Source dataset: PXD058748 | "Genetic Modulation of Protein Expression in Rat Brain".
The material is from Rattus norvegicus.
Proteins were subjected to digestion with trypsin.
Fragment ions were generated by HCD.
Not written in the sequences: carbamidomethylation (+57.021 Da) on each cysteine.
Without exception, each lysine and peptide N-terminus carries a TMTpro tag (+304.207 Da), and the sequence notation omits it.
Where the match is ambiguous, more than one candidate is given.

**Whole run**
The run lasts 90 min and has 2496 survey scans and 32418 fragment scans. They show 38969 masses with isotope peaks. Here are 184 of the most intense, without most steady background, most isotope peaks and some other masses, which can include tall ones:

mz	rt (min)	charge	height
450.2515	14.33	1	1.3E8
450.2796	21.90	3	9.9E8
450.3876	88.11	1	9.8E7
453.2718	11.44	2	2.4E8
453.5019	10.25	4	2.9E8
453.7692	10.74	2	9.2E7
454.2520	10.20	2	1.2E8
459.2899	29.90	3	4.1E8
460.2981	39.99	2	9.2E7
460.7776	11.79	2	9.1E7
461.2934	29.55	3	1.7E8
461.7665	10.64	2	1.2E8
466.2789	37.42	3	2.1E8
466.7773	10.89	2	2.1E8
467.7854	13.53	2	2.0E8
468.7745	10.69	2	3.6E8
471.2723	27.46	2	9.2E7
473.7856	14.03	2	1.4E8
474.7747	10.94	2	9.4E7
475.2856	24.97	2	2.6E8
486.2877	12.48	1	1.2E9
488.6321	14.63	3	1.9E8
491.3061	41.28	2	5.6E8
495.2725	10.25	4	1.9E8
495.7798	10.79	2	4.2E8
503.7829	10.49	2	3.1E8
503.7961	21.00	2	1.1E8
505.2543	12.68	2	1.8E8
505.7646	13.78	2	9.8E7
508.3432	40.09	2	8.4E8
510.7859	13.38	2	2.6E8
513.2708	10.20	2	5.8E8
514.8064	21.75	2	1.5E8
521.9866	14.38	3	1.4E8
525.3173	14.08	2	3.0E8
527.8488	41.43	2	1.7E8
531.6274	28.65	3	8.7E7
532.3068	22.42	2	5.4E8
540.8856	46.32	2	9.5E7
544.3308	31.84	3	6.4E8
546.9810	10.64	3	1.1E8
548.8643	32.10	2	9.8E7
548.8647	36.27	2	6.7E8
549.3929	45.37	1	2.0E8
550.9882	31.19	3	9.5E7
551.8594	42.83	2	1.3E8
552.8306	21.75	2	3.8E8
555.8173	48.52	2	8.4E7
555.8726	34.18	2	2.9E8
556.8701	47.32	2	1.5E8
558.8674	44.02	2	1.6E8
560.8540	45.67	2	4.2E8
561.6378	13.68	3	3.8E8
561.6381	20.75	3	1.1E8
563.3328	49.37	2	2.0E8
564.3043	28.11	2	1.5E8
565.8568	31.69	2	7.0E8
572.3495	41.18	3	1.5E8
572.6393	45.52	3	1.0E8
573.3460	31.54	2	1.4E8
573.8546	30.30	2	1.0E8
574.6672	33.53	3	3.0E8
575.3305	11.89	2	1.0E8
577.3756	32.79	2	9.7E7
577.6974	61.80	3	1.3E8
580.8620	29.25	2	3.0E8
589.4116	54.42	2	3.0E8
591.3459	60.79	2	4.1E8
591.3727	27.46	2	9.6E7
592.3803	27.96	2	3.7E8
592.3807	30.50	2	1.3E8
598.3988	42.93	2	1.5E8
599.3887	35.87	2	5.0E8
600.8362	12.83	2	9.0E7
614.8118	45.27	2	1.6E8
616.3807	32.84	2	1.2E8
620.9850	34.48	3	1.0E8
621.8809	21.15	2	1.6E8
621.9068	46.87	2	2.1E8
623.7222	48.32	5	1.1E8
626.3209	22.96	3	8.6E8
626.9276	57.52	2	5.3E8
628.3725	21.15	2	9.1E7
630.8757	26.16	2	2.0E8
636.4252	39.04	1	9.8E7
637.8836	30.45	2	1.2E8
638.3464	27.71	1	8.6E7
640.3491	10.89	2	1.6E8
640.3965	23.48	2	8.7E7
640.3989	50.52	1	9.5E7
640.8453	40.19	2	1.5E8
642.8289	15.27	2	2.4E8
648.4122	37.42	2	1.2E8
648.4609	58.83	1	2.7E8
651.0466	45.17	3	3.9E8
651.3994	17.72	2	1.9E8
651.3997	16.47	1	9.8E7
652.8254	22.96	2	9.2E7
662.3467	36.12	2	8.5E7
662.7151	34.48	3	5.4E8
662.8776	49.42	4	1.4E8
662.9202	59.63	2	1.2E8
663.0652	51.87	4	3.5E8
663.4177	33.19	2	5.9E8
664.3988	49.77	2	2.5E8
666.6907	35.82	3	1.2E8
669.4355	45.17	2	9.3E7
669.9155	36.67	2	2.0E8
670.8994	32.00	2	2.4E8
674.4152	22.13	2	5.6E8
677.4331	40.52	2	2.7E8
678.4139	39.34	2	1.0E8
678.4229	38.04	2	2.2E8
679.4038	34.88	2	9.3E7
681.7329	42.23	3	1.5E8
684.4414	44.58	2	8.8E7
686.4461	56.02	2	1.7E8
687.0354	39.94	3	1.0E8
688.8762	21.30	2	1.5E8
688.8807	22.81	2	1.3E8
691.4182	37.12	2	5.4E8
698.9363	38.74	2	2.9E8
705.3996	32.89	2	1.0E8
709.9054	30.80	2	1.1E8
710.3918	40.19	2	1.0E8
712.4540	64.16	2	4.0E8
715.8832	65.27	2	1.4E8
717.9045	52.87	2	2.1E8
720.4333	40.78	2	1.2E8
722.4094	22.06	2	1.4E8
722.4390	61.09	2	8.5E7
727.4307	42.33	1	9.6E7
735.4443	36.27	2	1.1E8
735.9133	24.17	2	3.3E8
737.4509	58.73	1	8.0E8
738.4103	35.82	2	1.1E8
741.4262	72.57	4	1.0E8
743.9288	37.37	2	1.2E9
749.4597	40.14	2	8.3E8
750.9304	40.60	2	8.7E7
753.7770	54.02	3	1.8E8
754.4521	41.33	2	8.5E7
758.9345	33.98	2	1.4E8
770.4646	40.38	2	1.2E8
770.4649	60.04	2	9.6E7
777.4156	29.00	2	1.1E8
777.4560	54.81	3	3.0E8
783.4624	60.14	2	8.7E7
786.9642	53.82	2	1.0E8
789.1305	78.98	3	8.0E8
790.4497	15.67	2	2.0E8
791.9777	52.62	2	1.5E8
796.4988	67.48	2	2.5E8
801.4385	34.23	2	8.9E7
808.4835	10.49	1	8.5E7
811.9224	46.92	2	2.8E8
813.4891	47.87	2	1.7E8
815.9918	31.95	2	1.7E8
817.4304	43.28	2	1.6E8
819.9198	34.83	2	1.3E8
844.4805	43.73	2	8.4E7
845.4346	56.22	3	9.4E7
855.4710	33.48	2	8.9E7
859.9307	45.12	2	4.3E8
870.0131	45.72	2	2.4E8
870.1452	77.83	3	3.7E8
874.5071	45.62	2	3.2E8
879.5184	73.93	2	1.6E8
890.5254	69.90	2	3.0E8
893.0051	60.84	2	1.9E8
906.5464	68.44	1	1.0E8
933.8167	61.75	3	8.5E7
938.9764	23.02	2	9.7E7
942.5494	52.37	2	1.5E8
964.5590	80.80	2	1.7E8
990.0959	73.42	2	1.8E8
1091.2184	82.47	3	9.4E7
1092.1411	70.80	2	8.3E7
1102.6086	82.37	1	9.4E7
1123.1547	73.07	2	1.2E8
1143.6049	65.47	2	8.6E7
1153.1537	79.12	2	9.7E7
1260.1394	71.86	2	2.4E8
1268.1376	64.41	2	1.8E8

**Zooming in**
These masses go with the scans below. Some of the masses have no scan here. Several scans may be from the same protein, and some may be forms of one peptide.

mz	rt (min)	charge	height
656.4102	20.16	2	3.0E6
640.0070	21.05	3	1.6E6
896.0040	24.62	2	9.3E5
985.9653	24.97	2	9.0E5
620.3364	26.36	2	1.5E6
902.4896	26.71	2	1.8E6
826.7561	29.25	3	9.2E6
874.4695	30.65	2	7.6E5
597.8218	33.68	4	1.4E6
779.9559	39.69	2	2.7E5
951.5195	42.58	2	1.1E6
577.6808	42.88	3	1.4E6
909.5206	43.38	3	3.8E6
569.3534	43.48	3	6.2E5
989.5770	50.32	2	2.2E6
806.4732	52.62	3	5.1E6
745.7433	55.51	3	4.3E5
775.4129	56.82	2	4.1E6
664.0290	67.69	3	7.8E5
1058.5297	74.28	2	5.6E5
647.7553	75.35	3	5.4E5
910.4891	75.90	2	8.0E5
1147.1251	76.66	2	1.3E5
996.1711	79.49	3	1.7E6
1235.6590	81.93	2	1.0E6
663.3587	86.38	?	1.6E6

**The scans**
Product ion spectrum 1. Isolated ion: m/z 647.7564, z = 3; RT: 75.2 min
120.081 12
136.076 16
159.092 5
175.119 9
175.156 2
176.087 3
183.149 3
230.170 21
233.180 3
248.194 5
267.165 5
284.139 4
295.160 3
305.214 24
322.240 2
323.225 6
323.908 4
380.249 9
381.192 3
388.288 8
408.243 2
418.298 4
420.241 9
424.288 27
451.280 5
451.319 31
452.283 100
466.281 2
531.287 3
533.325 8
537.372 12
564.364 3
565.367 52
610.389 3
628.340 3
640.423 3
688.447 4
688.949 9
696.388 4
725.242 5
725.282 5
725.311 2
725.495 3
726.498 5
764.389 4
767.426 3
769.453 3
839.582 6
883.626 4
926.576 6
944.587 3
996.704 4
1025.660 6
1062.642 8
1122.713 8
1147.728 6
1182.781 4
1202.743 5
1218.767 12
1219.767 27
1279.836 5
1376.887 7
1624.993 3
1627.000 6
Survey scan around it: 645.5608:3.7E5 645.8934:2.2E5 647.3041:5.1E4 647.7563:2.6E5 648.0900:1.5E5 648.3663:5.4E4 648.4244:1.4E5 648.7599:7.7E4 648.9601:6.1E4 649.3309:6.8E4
Annotated peaks:
451.319 y1 +K
883.626 y2 +K
996.704 y3 +L
1182.781 y4 +W
1279.836 y5 +P
640.423 y5^2
1376.887 y6 +P
688.949 y6^2
452.283 b1 +F
565.367 b2 +I
424.288 a1
537.372 a2
284.139 int. PW
381.192 int. PPW
926.576 int. PPWLK
120.081 immonium F
159.092 immonium W
305.214 cleaved tag
Peptide: FIPPWLKK, confident
Protein: Erythrocyte membrane protein band 4.1-like 2 (Epb41l2, A0A0G2K162)

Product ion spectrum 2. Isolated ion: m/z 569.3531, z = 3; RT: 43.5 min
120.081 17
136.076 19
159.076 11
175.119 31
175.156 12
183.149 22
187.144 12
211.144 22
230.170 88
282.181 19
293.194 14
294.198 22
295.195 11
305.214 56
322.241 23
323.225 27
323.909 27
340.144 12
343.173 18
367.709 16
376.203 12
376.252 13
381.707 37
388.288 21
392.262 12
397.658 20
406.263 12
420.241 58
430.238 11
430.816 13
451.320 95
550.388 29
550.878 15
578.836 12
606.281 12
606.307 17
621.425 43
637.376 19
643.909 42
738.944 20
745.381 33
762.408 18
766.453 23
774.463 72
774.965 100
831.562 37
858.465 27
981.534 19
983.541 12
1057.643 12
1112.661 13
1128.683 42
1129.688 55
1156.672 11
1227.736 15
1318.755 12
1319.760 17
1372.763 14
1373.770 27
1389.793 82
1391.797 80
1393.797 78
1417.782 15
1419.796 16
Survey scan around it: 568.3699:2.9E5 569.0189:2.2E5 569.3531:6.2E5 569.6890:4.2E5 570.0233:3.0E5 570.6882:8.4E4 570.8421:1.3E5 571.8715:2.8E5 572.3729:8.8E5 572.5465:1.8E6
Annotated peaks:
451.320 y1 +K
550.388 y2 +V
621.425 y3 +A
831.562 y5 +PL
550.878 y7^2 +RL
643.909 y9^2 +GE
420.241 b1 +D
606.307 b3 +GE
762.408 b4 +R
381.707 b4^2
1156.672 b8
578.836 b8^2
745.381 b4-NH3
858.465 b5-NH3
282.181 int. PLA
343.173 int. GER
305.214 cleaved tag
Peptide: DGERLPLAVK, confident
Protein: Coatomer subunit beta' (Copb2, O35142)

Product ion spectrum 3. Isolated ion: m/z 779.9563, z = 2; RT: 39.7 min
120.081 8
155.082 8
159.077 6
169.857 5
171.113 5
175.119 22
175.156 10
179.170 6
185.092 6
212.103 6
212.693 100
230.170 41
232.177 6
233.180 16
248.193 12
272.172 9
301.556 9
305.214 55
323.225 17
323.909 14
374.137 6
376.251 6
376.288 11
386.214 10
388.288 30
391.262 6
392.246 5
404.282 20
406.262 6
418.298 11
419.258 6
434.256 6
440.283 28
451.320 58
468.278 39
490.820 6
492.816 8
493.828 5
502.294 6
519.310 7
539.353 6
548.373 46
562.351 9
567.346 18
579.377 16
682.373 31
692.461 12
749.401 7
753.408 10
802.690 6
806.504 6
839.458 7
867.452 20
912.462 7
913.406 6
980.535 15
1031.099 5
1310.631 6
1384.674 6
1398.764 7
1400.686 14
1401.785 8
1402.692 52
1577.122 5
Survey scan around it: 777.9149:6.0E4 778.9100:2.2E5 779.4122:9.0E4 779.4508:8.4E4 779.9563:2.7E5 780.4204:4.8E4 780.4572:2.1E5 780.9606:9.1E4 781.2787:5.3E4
Annotated peaks:
451.320 y1 +K
579.377 y2 +Q
692.461 y3 +L
806.504 y4 +N
468.278 b1 +Y
567.346 b2 +V
682.373 b3 +D
753.408 b4 +A
867.452 b5 +N
980.535 b6 +L
562.351 y2-NH3
440.283 a1
539.353 a2
839.458 a5
305.214 cleaved tag
Peptide: YVDANLQK, confident
Protein: Mortality factor 4-like protein 1 (Morf4l1, Q6AYU1)

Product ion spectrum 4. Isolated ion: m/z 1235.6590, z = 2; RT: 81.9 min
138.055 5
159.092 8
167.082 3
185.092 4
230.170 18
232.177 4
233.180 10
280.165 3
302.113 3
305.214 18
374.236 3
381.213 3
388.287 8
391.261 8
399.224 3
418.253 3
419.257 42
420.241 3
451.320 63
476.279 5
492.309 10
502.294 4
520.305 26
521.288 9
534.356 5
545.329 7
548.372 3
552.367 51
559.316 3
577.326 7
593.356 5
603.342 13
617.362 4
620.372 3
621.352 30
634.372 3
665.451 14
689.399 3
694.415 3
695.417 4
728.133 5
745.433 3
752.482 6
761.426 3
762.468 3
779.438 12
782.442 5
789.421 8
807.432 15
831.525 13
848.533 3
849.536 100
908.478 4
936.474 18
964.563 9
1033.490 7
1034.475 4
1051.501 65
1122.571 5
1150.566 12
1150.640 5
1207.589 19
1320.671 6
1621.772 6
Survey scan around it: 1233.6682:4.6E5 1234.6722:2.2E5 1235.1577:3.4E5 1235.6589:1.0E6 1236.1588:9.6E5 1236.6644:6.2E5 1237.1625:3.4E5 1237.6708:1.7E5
Annotated peaks:
451.320 y1 +K
552.367 y2 +T
665.451 y3 +L
752.482 y4 +S
849.536 y5 +P
964.563 y6 +D
1150.640 y7 +W
419.257 b1 +N
520.305 b2 +T
621.352 b3 +T
807.432 b4 +W
936.474 b5 +E
1051.501 b6 +D
1150.566 b7 +V
1207.589 b8 +G
1320.671 b9 +L
1621.772 b11 +WD
534.356 y2-H2O
831.525 y5-H2O
502.294 b2-H2O
603.342 b3-H2O
789.421 b4-H2O
1033.490 b6-H2O
1034.475 b6-NH3
391.261 a1
492.309 a2
593.356 a3
779.438 a4
908.478 a5
1122.571 a7
167.082 int. PS-H2O
185.092 int. PS
302.113 int. WD
399.224 int. PSLT
159.092 immonium W
305.214 cleaved tag
Peptide: NTTWEDVGLWDPSLTK, confident
Protein: Activity-dependent neuroprotector homeobox protein (Adnp, Q9JKL8)

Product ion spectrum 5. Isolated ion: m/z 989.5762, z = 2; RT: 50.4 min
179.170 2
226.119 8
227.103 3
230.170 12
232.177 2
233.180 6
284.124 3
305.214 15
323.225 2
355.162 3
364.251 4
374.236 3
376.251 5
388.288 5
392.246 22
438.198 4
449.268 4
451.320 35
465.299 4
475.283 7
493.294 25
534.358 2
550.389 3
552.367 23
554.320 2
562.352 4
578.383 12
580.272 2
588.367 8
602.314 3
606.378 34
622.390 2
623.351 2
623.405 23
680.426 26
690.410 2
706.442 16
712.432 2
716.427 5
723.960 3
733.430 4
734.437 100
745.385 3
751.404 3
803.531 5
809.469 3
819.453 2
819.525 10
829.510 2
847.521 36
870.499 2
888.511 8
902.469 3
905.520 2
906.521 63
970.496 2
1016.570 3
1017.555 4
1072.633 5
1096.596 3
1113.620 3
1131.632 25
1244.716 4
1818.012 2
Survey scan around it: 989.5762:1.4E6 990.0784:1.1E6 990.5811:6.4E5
Annotated peaks:
451.320 y1 +K
552.367 y2 +T
623.405 y3 +A
680.426 y4 +G
809.469 y5 +E
906.521 y6 +P
1131.632 y8 +PQ
1244.716 y9 +L
392.246 b1 +S
493.294 b2 +T
606.378 b3 +L
734.437 b4 +Q
847.521 b5 +L
1072.633 b7 +PQ
534.358 y2-H2O
888.511 y6-H2O
1016.570 y7-H2O
1017.555 y7-NH3
1113.620 y8-H2O
475.283 b2-H2O
588.367 b3-H2O
716.427 b4-H2O
829.510 b5-H2O
364.251 a1
465.299 a2
578.383 a3
706.442 a4
819.525 a5
226.119 int. PQ
227.103 int. PE
284.124 int. PEG
355.162 int. QPE
580.272 int. PQPEGA
305.214 cleaved tag
Peptide: STLQLPQPEGATK, confident
Protein: Regulating synaptic membrane exocytosis protein 3 (Rims3, Q9JIR3)

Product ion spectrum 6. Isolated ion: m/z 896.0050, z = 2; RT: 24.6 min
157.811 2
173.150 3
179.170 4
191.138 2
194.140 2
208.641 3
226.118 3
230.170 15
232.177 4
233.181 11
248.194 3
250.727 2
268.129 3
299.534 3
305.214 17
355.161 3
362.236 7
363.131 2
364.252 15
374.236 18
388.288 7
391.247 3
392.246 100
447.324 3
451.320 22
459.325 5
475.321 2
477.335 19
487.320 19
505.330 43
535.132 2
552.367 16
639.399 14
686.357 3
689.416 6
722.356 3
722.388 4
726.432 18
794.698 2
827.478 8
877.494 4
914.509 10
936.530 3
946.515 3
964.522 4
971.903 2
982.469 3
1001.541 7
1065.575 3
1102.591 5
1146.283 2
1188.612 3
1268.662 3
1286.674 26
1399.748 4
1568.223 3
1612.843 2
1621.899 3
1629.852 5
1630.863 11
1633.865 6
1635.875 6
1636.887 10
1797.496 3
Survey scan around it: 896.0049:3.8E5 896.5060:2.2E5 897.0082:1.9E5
Annotated peaks:
451.320 y1 +K
552.367 y2 +T
639.399 y3 +S
726.432 y4 +S
827.478 y5 +T
914.509 y6 +S
1001.541 y7 +S
1102.591 y8 +T
1286.674 y10 +PS
1399.748 y11 +L
392.246 b1 +S
505.330 b2 +L
689.416 b4 +PS
877.494 b6 +TS
964.522 b7 +S
1065.575 b8 +T
1268.662 y10-H2O
487.320 b2-H2O
946.515 b7-H2O
364.252 a1
477.335 a2
936.530 a7
305.214 cleaved tag
Peptide: SLPSTSSTSSTK, confident
Protein: Nuclear factor 1 A-type (Nfia, P09414)

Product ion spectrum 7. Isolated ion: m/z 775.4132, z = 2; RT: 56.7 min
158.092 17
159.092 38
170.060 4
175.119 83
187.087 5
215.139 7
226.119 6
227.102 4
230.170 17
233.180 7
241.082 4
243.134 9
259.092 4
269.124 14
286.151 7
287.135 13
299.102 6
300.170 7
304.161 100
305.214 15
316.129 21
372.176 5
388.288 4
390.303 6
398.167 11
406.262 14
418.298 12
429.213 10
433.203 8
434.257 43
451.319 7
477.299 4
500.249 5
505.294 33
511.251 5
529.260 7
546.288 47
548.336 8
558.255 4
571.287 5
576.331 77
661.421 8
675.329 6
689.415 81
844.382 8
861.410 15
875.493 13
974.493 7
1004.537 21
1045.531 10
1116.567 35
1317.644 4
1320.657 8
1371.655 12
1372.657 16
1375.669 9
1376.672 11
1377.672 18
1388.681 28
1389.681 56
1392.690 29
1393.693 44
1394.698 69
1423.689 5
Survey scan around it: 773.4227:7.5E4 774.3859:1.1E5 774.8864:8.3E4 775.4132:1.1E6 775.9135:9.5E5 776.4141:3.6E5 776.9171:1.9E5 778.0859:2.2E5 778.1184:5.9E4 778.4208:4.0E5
Annotated peaks:
175.119 y1 +R
304.161 y2 +E
433.203 y3 +E
546.288 y4 +L
675.329 y5 +E
861.410 y6 +W
974.493 y7 +I
1045.531 y8 +A
1116.567 y9 +A
434.257 b1 +E
505.294 b2 +A
576.331 b3 +A
689.415 b4 +I
875.493 b5 +W
1004.537 b6 +E
158.092 y1-NH3
286.151 y2-H2O
287.135 y2-NH3
529.260 y4-NH3
844.382 y6-NH3
406.262 a1
477.299 a2
548.336 a3
661.421 a4
215.139 int. EL-CO
241.082 int. EE-H2O
243.134 int. EL
259.092 int. EE
300.170 int. IW
316.129 int. WE
372.176 int. ELE
429.213 int. IWE
500.249 int. AIWE
558.255 int. WELE
159.092 immonium W
305.214 cleaved tag
Peptide: EAAIWELEER, confident
Protein: STE20-like serine/threonine-protein kinase (Slk, O08815)

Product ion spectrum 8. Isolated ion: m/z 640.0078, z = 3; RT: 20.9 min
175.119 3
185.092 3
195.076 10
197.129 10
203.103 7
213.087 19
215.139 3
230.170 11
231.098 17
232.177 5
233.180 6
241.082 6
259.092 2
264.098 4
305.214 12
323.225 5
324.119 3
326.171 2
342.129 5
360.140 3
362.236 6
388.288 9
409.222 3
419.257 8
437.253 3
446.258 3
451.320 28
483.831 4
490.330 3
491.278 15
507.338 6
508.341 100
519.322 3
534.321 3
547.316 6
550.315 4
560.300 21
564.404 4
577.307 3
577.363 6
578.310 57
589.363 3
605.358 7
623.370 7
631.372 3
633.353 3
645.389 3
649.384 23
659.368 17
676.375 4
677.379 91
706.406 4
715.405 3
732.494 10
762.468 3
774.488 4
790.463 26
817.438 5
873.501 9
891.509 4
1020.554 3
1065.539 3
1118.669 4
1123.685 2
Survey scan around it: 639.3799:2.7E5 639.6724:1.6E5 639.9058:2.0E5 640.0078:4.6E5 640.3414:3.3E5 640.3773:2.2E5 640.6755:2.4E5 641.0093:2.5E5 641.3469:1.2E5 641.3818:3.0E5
Annotated peaks:
451.320 y1 +K
508.341 y2 +G
362.236 b1 +G
491.278 b2 +E
578.310 b3 +S
677.379 b4 +V
790.463 b5 +I
891.509 b6 +T
1020.554 b7 +E
490.330 y2-H2O
605.358 y3-NH3
560.300 b3-H2O
659.368 b4-H2O
873.501 b6-H2O
550.315 a3
649.384 a4
762.468 a5
197.129 int. IT-H2O
203.103 int. TE-CO
213.087 int. TE-H2O
215.139 int. IT
231.098 int. TE
241.082 int. EE-H2O
259.092 int. EE
342.129 int. TEE-H2O
360.140 int. TEE
305.214 cleaved tag
Peptide: GESVITEEM[Oxidation]NGK, confident
Protein: Erythrocyte membrane protein band 4.1-like 2 (Epb41l2, A0A0G2K162)

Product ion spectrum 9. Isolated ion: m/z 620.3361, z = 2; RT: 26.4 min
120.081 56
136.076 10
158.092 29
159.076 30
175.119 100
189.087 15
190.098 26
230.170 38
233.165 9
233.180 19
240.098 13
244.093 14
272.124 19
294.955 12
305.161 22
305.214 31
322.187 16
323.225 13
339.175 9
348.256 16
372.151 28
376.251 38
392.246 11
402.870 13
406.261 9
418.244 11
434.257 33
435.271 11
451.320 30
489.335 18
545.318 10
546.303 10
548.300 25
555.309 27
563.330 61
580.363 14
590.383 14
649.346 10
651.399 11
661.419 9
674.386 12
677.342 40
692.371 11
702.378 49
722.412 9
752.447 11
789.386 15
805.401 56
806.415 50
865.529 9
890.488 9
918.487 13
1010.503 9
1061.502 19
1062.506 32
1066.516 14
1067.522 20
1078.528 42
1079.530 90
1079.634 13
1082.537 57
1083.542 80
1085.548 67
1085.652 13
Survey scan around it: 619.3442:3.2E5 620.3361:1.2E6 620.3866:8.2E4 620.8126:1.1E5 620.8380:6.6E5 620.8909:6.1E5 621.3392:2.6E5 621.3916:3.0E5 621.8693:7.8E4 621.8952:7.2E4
Annotated peaks:
175.119 y1 +R
322.187 y2 +F
435.271 y3 +L
563.330 y4 +Q
692.371 y5 +E
806.415 y6 +N
434.257 b1 +E
548.300 b2 +N
677.342 b3 +E
805.401 b4 +Q
918.487 b5 +L
158.092 y1-NH3
305.161 y2-NH3
418.244 y3-NH3
545.318 y4-H2O
546.303 y4-NH3
789.386 y6-NH3
406.261 a1
649.346 a3
890.488 a5
372.151 int. NEQ
120.081 immonium F
305.214 cleaved tag
Peptide: ENEQLFR, confident
Protein: RT1 class I, locus CE16 (RT1-CE16, A0ABK0L6U0)

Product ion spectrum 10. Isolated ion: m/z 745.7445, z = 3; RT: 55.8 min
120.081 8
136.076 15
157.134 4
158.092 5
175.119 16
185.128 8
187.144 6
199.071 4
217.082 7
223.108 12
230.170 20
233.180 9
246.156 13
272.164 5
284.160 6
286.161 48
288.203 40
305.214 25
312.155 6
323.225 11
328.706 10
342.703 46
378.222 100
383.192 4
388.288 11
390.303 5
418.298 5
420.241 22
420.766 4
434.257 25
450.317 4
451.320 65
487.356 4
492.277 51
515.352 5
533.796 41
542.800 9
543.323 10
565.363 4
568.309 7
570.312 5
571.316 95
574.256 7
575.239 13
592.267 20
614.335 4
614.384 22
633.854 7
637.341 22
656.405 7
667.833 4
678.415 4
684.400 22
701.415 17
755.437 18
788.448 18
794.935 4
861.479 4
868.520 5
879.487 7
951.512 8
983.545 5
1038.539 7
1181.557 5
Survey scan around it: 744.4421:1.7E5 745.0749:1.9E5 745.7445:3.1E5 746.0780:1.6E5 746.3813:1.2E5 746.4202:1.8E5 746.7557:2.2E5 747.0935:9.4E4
Annotated peaks:
451.320 y1 +K
614.384 y2 +Y
701.415 y3 +S
788.448 y4 +S
951.512 y5 +Y
1038.539 y6 +S
434.257 b1 +E
571.316 b2 +H
286.161 b2^2
684.400 b3 +I
342.703 b3^2
755.437 b4 +A
378.222 b4^2
868.520 b5 +L
983.545 b6 +D
492.277 b6^2
542.800 b7^2 +T
533.796 b7-H2O^2
633.854 b9-H2O^2
543.323 a2
656.405 a3
157.134 int. IA-CO
185.128 int. IA
199.071 int. DT-H2O
217.082 int. DT
136.076 immonium Y
305.214 cleaved tag
Peptide: EHIALDTLSYSSYK, confident
Protein: Reelin (Reln, P58751)

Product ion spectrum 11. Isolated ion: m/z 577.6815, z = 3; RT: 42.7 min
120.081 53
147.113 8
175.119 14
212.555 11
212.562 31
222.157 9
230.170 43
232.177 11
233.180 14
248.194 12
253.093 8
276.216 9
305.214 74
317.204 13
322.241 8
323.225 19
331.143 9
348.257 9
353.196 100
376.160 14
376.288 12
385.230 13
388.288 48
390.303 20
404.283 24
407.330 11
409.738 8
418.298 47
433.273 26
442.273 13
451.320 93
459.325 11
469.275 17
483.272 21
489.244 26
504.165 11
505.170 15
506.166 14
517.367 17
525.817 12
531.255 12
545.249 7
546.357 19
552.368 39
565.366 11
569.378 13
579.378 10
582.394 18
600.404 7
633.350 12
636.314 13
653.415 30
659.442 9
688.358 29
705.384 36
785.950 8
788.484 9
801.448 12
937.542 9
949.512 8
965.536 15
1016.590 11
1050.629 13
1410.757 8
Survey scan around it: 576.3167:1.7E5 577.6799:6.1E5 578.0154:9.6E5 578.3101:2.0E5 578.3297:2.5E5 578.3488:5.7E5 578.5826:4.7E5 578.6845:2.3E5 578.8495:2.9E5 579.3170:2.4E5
Annotated peaks:
451.320 y1 +K
552.368 y2 +T
653.415 y3 +T
705.384 b3 +RED
353.196 b3^2
409.738 b4^2 +I
965.536 b5 +F
483.272 b5^2
688.358 b3-NH3
801.448 b4-NH3
937.542 a5
120.081 immonium F
305.214 cleaved tag
Peptide: REDIFLTTK, possible / REDIFITTK, possible
Protein: Aldo-keto reductase family 1 member C3-like 1 (Akr1c3l1, F1LU12)

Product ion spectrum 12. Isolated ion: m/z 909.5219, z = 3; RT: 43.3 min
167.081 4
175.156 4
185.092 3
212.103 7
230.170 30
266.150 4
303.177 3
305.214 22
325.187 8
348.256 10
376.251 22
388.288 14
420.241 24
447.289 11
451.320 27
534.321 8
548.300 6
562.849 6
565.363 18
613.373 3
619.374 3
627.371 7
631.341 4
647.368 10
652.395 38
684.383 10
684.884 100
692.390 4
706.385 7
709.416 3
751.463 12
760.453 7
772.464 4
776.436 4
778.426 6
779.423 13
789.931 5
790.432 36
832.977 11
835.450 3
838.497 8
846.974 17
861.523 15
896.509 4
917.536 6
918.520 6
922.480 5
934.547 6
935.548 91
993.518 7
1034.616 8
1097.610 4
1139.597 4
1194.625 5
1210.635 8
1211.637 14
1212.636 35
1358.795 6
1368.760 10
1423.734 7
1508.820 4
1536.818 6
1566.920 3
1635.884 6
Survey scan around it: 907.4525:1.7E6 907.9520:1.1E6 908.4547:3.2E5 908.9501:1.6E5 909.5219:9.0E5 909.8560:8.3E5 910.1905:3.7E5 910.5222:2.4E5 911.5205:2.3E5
Annotated peaks:
451.320 y1 +K
565.363 y2 +N
652.395 y3 +S
751.463 y4 +V
838.497 y5 +S
935.548 y6 +P
1034.616 y7 +V
1358.795 y10 +PNL
376.251 b1 +A
447.289 b2 +A
534.321 b3 +S
692.390 b5 +GT
562.849 b6^2 +K
627.371 b7^2 +E
1368.760 b8 +D
684.884 b8^2
790.432 b10^2 +PN
846.974 b11^2 +L
896.509 b12^2 +V
917.536 y6-H2O
918.520 y6-NH3
348.256 a1
167.081 int. PS-H2O
185.092 int. PS
212.103 int. PN
325.187 int. PNL
778.426 int. TKED
305.214 cleaved tag
Peptide: AASGTKEDPNLVPSVSNK, confident
Protein: Cytochrome c oxidase subunit 5B, mitochondrial (Cox5b, P12075)

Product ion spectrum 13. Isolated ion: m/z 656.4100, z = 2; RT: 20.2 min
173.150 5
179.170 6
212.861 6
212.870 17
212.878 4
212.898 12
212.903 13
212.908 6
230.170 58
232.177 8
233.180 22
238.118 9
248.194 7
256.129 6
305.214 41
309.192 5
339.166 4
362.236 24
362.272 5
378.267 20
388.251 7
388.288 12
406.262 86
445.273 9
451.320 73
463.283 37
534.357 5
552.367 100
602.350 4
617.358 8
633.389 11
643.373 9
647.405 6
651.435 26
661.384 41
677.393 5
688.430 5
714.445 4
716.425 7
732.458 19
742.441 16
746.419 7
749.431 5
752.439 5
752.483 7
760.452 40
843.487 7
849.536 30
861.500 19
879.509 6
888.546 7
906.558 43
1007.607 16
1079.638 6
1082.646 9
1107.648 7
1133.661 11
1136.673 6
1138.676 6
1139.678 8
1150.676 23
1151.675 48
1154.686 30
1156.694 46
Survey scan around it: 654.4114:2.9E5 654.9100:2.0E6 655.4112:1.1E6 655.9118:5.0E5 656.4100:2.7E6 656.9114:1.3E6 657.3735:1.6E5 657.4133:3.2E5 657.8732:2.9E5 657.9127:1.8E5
Annotated peaks:
451.320 y1 +K
552.367 y2 +T
651.435 y3 +V
752.483 y4 +T
849.536 y5 +P
906.558 y6 +G
406.262 b1 +T
463.283 b2 +G
661.384 b4 +PT
760.452 b5 +V
861.500 b6 +T
534.357 y2-H2O
888.546 y6-H2O
445.273 b2-H2O
643.373 b4-H2O
742.441 b5-H2O
843.487 b6-H2O
378.267 a1
633.389 a4
732.458 a5
647.405 precursor-H2O^2
238.118 int. GPT-H2O
256.129 int. GPT
305.214 cleaved tag
Peptide: TGPTVTK, probable
Protein: Translation initiation factor IF-3, mitochondrial (Mtif3, A0A8I5ZWK9)

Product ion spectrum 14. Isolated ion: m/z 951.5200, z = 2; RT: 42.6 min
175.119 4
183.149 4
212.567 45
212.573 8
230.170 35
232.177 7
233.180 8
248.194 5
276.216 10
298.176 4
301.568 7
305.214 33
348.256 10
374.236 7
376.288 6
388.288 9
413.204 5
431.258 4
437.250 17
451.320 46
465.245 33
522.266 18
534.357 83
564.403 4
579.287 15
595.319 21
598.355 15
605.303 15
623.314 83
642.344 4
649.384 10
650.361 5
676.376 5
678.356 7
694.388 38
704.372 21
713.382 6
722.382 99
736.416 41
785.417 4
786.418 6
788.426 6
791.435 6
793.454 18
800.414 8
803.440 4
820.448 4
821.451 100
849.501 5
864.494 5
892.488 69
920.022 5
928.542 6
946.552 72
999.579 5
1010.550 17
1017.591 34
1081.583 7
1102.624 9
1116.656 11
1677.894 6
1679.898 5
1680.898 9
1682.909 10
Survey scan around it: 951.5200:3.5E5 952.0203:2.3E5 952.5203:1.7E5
Annotated peaks:
451.320 y1 +K
598.355 y2 +M[Oxidation]
713.382 y3 +D
800.414 y4 +S
1010.550 y6 +PI
1081.583 y7 +A
465.245 b1 +C
522.266 b2 +G
623.314 b3 +T
722.382 b4 +V
821.451 b5 +V
892.488 b6 +A
1102.624 b8 +PI
534.357 y2-CH4SO
649.384 y3-CH4SO
736.416 y4-CH4SO
849.501 y5-CH4SO
946.552 y6-CH4SO
1017.591 y7-CH4SO
1116.656 y8-CH4SO
605.303 b3-H2O
704.372 b4-H2O
803.440 b5-H2O
437.250 a1
595.319 a3
694.388 a4
793.454 a5
864.494 a6
298.176 int. PIS
413.204 int. PISD
305.214 cleaved tag
Peptide: CGTVVAPISDM[Oxidation]K, confident
Protein: Inactive dipeptidyl peptidase 10 (Dpp10, Q6Q629)

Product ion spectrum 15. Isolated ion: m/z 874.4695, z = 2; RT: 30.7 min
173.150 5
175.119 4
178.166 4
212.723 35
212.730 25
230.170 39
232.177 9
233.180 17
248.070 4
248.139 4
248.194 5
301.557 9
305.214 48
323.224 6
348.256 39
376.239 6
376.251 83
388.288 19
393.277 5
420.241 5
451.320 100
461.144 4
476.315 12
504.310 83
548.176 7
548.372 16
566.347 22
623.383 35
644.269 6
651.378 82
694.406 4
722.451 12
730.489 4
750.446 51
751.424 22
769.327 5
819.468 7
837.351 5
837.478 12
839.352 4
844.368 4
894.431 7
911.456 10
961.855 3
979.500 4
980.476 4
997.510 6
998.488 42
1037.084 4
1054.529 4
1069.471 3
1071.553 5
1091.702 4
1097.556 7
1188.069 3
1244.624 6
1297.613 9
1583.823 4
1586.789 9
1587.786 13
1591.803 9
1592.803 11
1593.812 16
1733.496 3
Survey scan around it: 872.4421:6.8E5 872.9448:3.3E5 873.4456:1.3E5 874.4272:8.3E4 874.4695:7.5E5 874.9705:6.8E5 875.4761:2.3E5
Annotated peaks:
451.320 y1 +K
566.347 y2 +D
694.406 y3 +Q
751.424 y4 +G
911.456 y5 +C
998.488 y6 +S
1097.556 y7 +V
1244.624 y8 +F
376.251 b1 +A
504.310 b2 +Q
651.378 b3 +F
750.446 b4 +V
837.478 b5 +S
997.510 b6 +C
1054.529 b7 +G
1297.613 b9 +QD
894.431 y5-NH3
819.468 b5-H2O
979.500 b6-H2O
980.476 b6-NH3
348.256 a1
476.315 a2
623.383 a3
722.451 a4
248.070 int. SC
461.144 int. CGQD
305.214 cleaved tag
Peptide: AQFVSCGQDK, confident
Protein: Echinoderm microtubule-associated protein-like 2 (Eml2, Q6P6T4)

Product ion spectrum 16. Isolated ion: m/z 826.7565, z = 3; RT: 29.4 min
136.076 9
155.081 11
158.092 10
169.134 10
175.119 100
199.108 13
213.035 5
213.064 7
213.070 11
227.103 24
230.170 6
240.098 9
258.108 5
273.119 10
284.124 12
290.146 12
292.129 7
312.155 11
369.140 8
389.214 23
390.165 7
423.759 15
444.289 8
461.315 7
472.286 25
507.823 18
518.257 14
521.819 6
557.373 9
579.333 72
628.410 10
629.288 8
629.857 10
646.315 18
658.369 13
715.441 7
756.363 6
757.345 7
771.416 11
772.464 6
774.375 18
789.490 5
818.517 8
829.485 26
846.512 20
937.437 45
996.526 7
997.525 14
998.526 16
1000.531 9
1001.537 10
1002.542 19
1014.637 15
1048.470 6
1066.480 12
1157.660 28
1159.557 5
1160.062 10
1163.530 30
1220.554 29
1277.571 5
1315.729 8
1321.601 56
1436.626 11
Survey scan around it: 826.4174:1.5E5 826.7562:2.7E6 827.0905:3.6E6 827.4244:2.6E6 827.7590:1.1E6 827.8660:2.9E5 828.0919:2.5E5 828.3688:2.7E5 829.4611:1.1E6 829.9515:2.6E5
Annotated peaks:
175.119 y1 +R
290.146 y2 +D
389.214 y3 +V
518.257 y4 +E
646.315 y5 +Q
774.375 y6 +Q
937.437 y7 +Y
1066.480 y8 +E
1163.530 y9 +P
1220.554 y10 +G
1321.601 y11 +T
1436.626 y12 +D
461.315 b1 +R
789.490 b5
846.512 b6 +G
423.759 b6^2
472.286 b7^2 +P
521.819 b8^2 +V
1157.660 b9 +D
579.333 b9^2
629.857 b10^2 +T
1315.729 b11 +G
658.369 b11^2
771.416 b13^2 +PE
158.092 y1-NH3
273.119 y2-NH3
629.288 y5-NH3
756.363 y6-H2O
757.345 y6-NH3
1048.470 y8-H2O
557.373 b2-NH3
628.410 b3-NH3
715.441 b4-NH3
772.464 b5-NH3
829.485 b6-NH3
818.517 a6
155.081 int. GP
199.108 int. PE-CO
227.103 int. PE
240.098 int. QE-H2O
258.108 int. QE
284.124 int. GPE
292.129 int. YQ
312.155 int. PVD
390.165 int. PEY
136.076 immonium Y
Peptide: RLASGGPVDTGPEYQQEVDR, confident
Protein: ATP synthase peripheral stalk subunit F6, mitochondrial (Atp5pf, P21571)

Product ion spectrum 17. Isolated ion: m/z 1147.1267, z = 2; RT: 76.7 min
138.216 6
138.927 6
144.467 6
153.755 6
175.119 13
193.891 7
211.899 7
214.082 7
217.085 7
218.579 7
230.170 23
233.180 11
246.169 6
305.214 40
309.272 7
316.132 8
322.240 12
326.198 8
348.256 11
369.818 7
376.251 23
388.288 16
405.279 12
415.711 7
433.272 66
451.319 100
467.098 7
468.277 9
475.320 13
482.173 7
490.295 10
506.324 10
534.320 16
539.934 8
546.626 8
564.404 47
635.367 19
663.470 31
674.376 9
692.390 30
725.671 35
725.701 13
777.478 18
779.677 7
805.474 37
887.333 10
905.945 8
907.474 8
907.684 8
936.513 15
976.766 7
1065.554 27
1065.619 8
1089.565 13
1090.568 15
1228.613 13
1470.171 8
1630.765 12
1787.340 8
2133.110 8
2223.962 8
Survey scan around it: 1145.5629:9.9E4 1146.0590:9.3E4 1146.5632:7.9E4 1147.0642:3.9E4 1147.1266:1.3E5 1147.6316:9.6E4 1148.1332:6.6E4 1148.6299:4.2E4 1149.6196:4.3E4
Annotated peaks:
451.319 y1 +K
564.404 y2 +I
663.470 y3 +V
1065.619 y6 +CLE
433.272 b1 +Q
534.320 b2 +T
635.367 b3 +T
692.390 b4 +G
805.474 b5 +L
936.513 b6 +M
1065.554 b7 +E
1228.613 b8 +Y
1630.765 b11 +CLE
674.376 b4-H2O
405.279 a1
506.324 a2
777.478 a5
305.214 cleaved tag
Peptide: QTTGLMEYCLEVIK, confident
Protein: E3 ubiquitin-protein ligase TRIM9 (Trim9, Q91ZY8)

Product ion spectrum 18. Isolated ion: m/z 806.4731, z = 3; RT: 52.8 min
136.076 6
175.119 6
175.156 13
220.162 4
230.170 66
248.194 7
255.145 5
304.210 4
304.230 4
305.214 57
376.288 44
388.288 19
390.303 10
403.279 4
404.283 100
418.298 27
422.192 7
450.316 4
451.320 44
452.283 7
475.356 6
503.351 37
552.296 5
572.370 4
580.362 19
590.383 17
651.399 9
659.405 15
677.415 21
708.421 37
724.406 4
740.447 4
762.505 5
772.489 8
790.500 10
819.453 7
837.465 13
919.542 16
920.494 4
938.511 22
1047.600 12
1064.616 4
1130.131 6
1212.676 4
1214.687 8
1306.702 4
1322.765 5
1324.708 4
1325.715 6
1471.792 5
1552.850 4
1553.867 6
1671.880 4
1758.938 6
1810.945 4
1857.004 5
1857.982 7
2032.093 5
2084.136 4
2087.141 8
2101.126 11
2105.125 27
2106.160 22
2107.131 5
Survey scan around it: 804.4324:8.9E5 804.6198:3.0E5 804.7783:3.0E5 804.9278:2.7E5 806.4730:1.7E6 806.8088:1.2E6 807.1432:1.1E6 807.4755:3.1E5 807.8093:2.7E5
Annotated peaks:
451.320 y1 +K
580.362 y2 +E
651.399 y3 +A
708.421 y4 +G
837.465 y5 +E
938.511 y6 +T
404.283 b1 +V
503.351 b2 +V
590.383 b3 +S
677.415 b4 +S
790.500 b5 +I
919.542 b6 +E
1047.600 b7 +Q
740.447 b8^2 +K
819.453 y5-H2O
920.494 y6-H2O
572.370 b3-H2O
659.405 b4-H2O
772.489 b5-H2O
376.288 a1
475.356 a2
762.505 a5
305.214 cleaved tag
Peptide: VVSSIEQKTEGAEK, confident
Protein: 14-3-3 protein zeta/delta (Ywhaz, P63102)

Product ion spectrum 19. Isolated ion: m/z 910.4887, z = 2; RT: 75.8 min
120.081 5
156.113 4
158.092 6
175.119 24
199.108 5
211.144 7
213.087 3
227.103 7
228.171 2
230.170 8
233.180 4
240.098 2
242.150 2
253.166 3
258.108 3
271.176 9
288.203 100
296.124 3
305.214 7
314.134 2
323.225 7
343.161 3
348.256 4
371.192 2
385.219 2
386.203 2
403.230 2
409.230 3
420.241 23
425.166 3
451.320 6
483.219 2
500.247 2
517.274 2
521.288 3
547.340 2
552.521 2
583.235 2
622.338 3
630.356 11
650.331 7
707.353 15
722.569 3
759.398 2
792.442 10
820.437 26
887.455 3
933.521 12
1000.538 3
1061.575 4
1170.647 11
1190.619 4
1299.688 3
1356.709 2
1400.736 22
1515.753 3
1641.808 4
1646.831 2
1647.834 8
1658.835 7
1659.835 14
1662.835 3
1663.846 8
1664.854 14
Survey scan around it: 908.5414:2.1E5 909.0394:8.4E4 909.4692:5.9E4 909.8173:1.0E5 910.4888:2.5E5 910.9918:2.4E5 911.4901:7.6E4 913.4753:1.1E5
Annotated peaks:
175.119 y1 +R
288.203 y2 +L
403.230 y3 +D
517.274 y4 +N
630.356 y5 +I
759.398 y6 +E
887.455 y7 +Q
1000.538 y8 +I
1170.647 y10 +GL
1299.688 y11 +E
1400.736 y12 +T
420.241 b1 +D
521.288 b2 +T
650.331 b3 +E
707.353 b4 +G
820.437 b5 +L
933.521 b6 +I
1061.575 b7 +Q
1190.619 b8 +E
158.092 y1-NH3
271.176 y2-NH3
385.219 y3-H2O
386.203 y3-NH3
500.247 y4-NH3
1515.753 b11-NH3
622.338 a3
792.442 a5
240.098 int. QE-H2O
242.150 int. IQ
258.108 int. QE
343.161 int. IND
371.192 int. IQE
305.214 cleaved tag
Peptide: DTEGLIQEINDLR, confident
Protein: PPFIA binding protein 1 (Ppfibp1, A0A8I6ATF2)

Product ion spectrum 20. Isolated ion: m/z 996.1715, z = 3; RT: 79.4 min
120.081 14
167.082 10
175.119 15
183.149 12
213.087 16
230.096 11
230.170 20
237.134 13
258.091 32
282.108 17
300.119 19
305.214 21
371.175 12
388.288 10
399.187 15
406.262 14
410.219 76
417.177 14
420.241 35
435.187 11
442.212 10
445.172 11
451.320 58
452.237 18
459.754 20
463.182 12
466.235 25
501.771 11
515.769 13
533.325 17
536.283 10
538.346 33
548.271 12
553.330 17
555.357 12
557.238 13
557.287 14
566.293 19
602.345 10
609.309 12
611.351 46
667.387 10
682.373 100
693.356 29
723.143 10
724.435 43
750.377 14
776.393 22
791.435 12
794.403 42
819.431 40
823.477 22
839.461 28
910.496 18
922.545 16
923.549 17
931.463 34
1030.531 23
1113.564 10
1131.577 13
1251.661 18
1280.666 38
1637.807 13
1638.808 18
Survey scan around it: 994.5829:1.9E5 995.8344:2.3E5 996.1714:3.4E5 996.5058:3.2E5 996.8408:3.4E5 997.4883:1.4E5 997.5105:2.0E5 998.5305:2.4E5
Annotated peaks:
451.320 y1 +K
611.351 y2 +C
724.435 y3 +L
839.461 y4 +D
910.496 y5 +A
1280.666 y8 +PCL
420.241 b1 +D
533.325 b2 +L
693.356 b3 +C
794.403 b4 +T
931.463 b5 +H
466.235 b5^2
1030.531 b6 +V
515.769 b6^2
1131.577 b7 +T
566.293 b7^2
776.393 b4-H2O
1113.564 b7-H2O
557.287 b7-H2O^2
282.108 int. PDS-H2O
300.119 int. PDS
371.175 int. IPC
442.212 int. PCLA
463.182 int. PDSY
557.238 int. PCLAD
305.214 cleaved tag
Peptide: DLCTHVTPDSYIPCLADLCK, confident
Protein: Syndetin (Vps50, F1LSG8)

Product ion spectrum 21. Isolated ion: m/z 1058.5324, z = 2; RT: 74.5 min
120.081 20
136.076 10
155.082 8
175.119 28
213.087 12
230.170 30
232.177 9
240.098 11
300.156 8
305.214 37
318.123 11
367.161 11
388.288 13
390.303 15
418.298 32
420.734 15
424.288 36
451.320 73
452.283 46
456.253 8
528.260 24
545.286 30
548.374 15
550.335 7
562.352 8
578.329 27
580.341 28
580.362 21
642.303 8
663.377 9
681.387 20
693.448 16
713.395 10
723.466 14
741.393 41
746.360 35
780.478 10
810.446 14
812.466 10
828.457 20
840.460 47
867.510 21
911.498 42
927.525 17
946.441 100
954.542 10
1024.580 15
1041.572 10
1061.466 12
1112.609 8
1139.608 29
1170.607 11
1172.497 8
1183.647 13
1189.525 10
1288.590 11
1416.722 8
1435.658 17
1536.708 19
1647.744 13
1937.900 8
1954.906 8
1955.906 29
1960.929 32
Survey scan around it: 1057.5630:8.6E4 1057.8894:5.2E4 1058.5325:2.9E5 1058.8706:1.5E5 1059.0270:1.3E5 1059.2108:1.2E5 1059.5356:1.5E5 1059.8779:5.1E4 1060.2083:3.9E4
Annotated peaks:
175.119 y1 +R
545.286 y4 +PLC
746.360 y6 +SN
946.441 y8 +AE
1061.466 y9 +D
1189.525 y10 +Q
1288.590 y11 +V
1435.658 y12 +F
1536.708 y13 +T
452.283 b1 +F
580.341 b2 +Q
681.387 b3 +T
828.457 b4 +F
927.525 b5 +V
1170.607 b7 +QD
318.123 y2-NH3
528.260 y4-NH3
642.303 y5-NH3
1172.497 y10-NH3
1647.744 y14-NH3
663.377 b3-H2O
810.446 b4-H2O
424.288 a1
120.081 immonium F
305.214 cleaved tag
Peptide: FQTFVQDAESNPLCR, probable
Protein: Rho guanine nucleotide exchange factor 12 (Arhgef12, Q5BMA6)

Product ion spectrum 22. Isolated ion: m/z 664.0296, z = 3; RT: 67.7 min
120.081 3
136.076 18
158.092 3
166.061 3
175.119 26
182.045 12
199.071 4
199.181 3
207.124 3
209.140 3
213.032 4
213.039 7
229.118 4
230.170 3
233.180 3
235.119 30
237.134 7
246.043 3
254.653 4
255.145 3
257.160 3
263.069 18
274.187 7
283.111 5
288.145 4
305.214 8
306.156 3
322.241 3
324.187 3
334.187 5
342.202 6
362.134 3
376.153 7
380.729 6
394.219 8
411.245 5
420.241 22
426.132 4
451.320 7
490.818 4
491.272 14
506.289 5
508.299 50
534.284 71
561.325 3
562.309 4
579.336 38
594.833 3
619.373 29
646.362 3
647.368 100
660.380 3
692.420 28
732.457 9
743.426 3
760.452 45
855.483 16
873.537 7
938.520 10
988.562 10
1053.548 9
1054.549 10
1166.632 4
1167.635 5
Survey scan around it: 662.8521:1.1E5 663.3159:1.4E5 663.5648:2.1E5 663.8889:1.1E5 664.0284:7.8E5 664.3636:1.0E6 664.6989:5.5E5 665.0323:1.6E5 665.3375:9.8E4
Annotated peaks:
175.119 y1 +R
274.187 y2 +V
411.245 y3 +H
508.299 y4 +P
254.653 y4^2
579.336 y5 +A
692.420 y6 +L
855.483 y7 +Y
420.241 b1 +D
534.284 b2 +N
647.368 b3 +L
760.452 b4 +L
873.537 b5 +L
988.562 b6 +D
158.092 y1-NH3
257.160 y2-NH3
394.219 y3-NH3
491.272 y4-NH3
562.309 y5-NH3
938.520 y8-CH4SO
1053.548 y9-CH4SO
1166.632 y10-CH4SO
743.426 b4-NH3
506.289 a2
619.373 a3
732.457 a4
207.124 int. PH-CO
209.140 int. HV-CO
229.118 int. LD
235.119 int. PH
237.134 int. HV
263.069 int. DM[Oxidation]
306.156 int. APH
334.187 int. PHV
342.202 int. LLD
376.153 int. LDM[Oxidation]
426.132 int. DM[Oxidation]Y
136.076 immonium Y
305.214 cleaved tag
1054.549 y9-CH4SO 13C
1167.635 y10-CH4SO 13C
Peptide: DNLLLDM[Oxidation]YLAPHVR, confident
Protein: COP9 signalosome complex subunit 1 (Gps1, P97834)

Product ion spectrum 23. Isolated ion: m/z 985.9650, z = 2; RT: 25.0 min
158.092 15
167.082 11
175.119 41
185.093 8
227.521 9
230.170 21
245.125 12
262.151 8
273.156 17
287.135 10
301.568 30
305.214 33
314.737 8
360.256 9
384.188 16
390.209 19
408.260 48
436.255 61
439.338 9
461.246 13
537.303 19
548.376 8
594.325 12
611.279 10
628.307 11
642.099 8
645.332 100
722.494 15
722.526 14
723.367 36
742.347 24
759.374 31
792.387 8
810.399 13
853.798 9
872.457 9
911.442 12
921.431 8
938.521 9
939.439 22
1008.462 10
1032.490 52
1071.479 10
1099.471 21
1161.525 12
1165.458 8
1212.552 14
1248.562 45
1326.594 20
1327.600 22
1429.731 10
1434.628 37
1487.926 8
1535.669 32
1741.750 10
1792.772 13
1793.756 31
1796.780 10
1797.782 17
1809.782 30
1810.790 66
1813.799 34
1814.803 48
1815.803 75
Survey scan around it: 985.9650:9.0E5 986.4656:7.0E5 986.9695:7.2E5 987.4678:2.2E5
Annotated peaks:
175.119 y1 +R
262.151 y2 +S
390.209 y3 +Q
461.246 y4 +A
645.332 y6 +PS
759.374 y7 +N
872.457 y8 +L
1032.490 y9 +C
1161.525 y10 +E
1248.562 y11 +S
1434.628 y13 +GE
1535.669 y14 +T
436.255 b1 +M
537.303 b2 +T
594.325 b3 +G
723.367 b4 +E
810.399 b5 +S
939.439 b6 +E
1099.471 b7 +C
1212.552 b8 +L
1326.594 b9 +N
158.092 y1-NH3
245.125 y2-NH3
628.307 y6-NH3
742.347 y7-NH3
792.387 b5-H2O
921.431 b6-H2O
408.260 a1
911.442 a6
1071.479 a7
167.082 int. PS-H2O
185.093 int. PS
287.135 int. SAQ
384.188 int. PSAQ
305.214 cleaved tag
1327.600 b9 13C
Peptide: MTGESECLNPSAQSR, confident
Protein: STE20-like serine/threonine-protein kinase (Slk, O08815)

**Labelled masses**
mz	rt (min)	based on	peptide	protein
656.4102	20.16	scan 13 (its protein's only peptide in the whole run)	TGPTVTK	Mtif3 (rests on one peptide)
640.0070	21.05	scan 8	GESVITEEM[Oxidation]NGK	Epb41l2
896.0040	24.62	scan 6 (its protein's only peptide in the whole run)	SLPSTSSTSSTK	Nfia (rests on one peptide)
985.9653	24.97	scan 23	MTGESECLNPSAQSR	Slk
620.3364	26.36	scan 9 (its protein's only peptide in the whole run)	ENEQLFR	RT1-CE16 (rests on one peptide)
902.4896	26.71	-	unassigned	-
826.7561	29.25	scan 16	RLASGGPVDTGPEYQQEVDR	Atp5pf
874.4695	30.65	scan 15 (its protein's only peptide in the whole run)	AQFVSCGQDK	Eml2 (rests on one peptide)
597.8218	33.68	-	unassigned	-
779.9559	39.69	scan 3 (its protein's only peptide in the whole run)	YVDANLQK	Morf4l1 (rests on one peptide)
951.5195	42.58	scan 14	CGTVVAPISDM[Oxidation]K	Dpp10
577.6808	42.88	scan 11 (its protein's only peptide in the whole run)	REDIFLTTK (I or L uncertain)	Akr1c3l1 (rests on one peptide)
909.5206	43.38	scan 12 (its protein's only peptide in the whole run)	AASGTKEDPNLVPSVSNK	Cox5b (rests on one peptide)
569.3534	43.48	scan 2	DGERLPLAVK	Copb2
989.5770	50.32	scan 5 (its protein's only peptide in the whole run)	STLQLPQPEGATK	Rims3 (rests on one peptide)
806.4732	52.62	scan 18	VVSSIEQKTEGAEK	Ywhaz
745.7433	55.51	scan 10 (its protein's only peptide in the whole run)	EHIALDTLSYSSYK	Reln (rests on one peptide)
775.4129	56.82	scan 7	EAAIWELEER	Slk
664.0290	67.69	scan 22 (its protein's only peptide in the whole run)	DNLLLDM[Oxidation]YLAPHVR	Gps1 (rests on one peptide)
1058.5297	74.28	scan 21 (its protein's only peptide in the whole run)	FQTFVQDAESNPLCR	Arhgef12 (rests on one peptide)
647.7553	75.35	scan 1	FIPPWLKK	Epb41l2
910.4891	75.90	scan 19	DTEGLIQEINDLR	Ppfibp1
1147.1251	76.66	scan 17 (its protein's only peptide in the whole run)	QTTGLMEYCLEVIK	Trim9 (rests on one peptide)
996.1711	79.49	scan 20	DLCTHVTPDSYIPCLADLCK	Vps50
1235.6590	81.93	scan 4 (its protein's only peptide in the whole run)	NTTWEDVGLWDPSLTK	Adnp (rests on one peptide)
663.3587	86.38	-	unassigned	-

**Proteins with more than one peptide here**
- Scans 1 and 8: 2 peptides of Erythrocyte membrane protein band 4.1-like 2 (Epb41l2, A0A0G2K162). These scans cover residues 77-84 and 745-756 of its 1048 residues.
- Scans 7 and 23: 2 peptides of STE20-like serine/threonine-protein kinase (Slk, O08815). These scans cover residues 973-982 and 1174-1188 of its 1206 residues.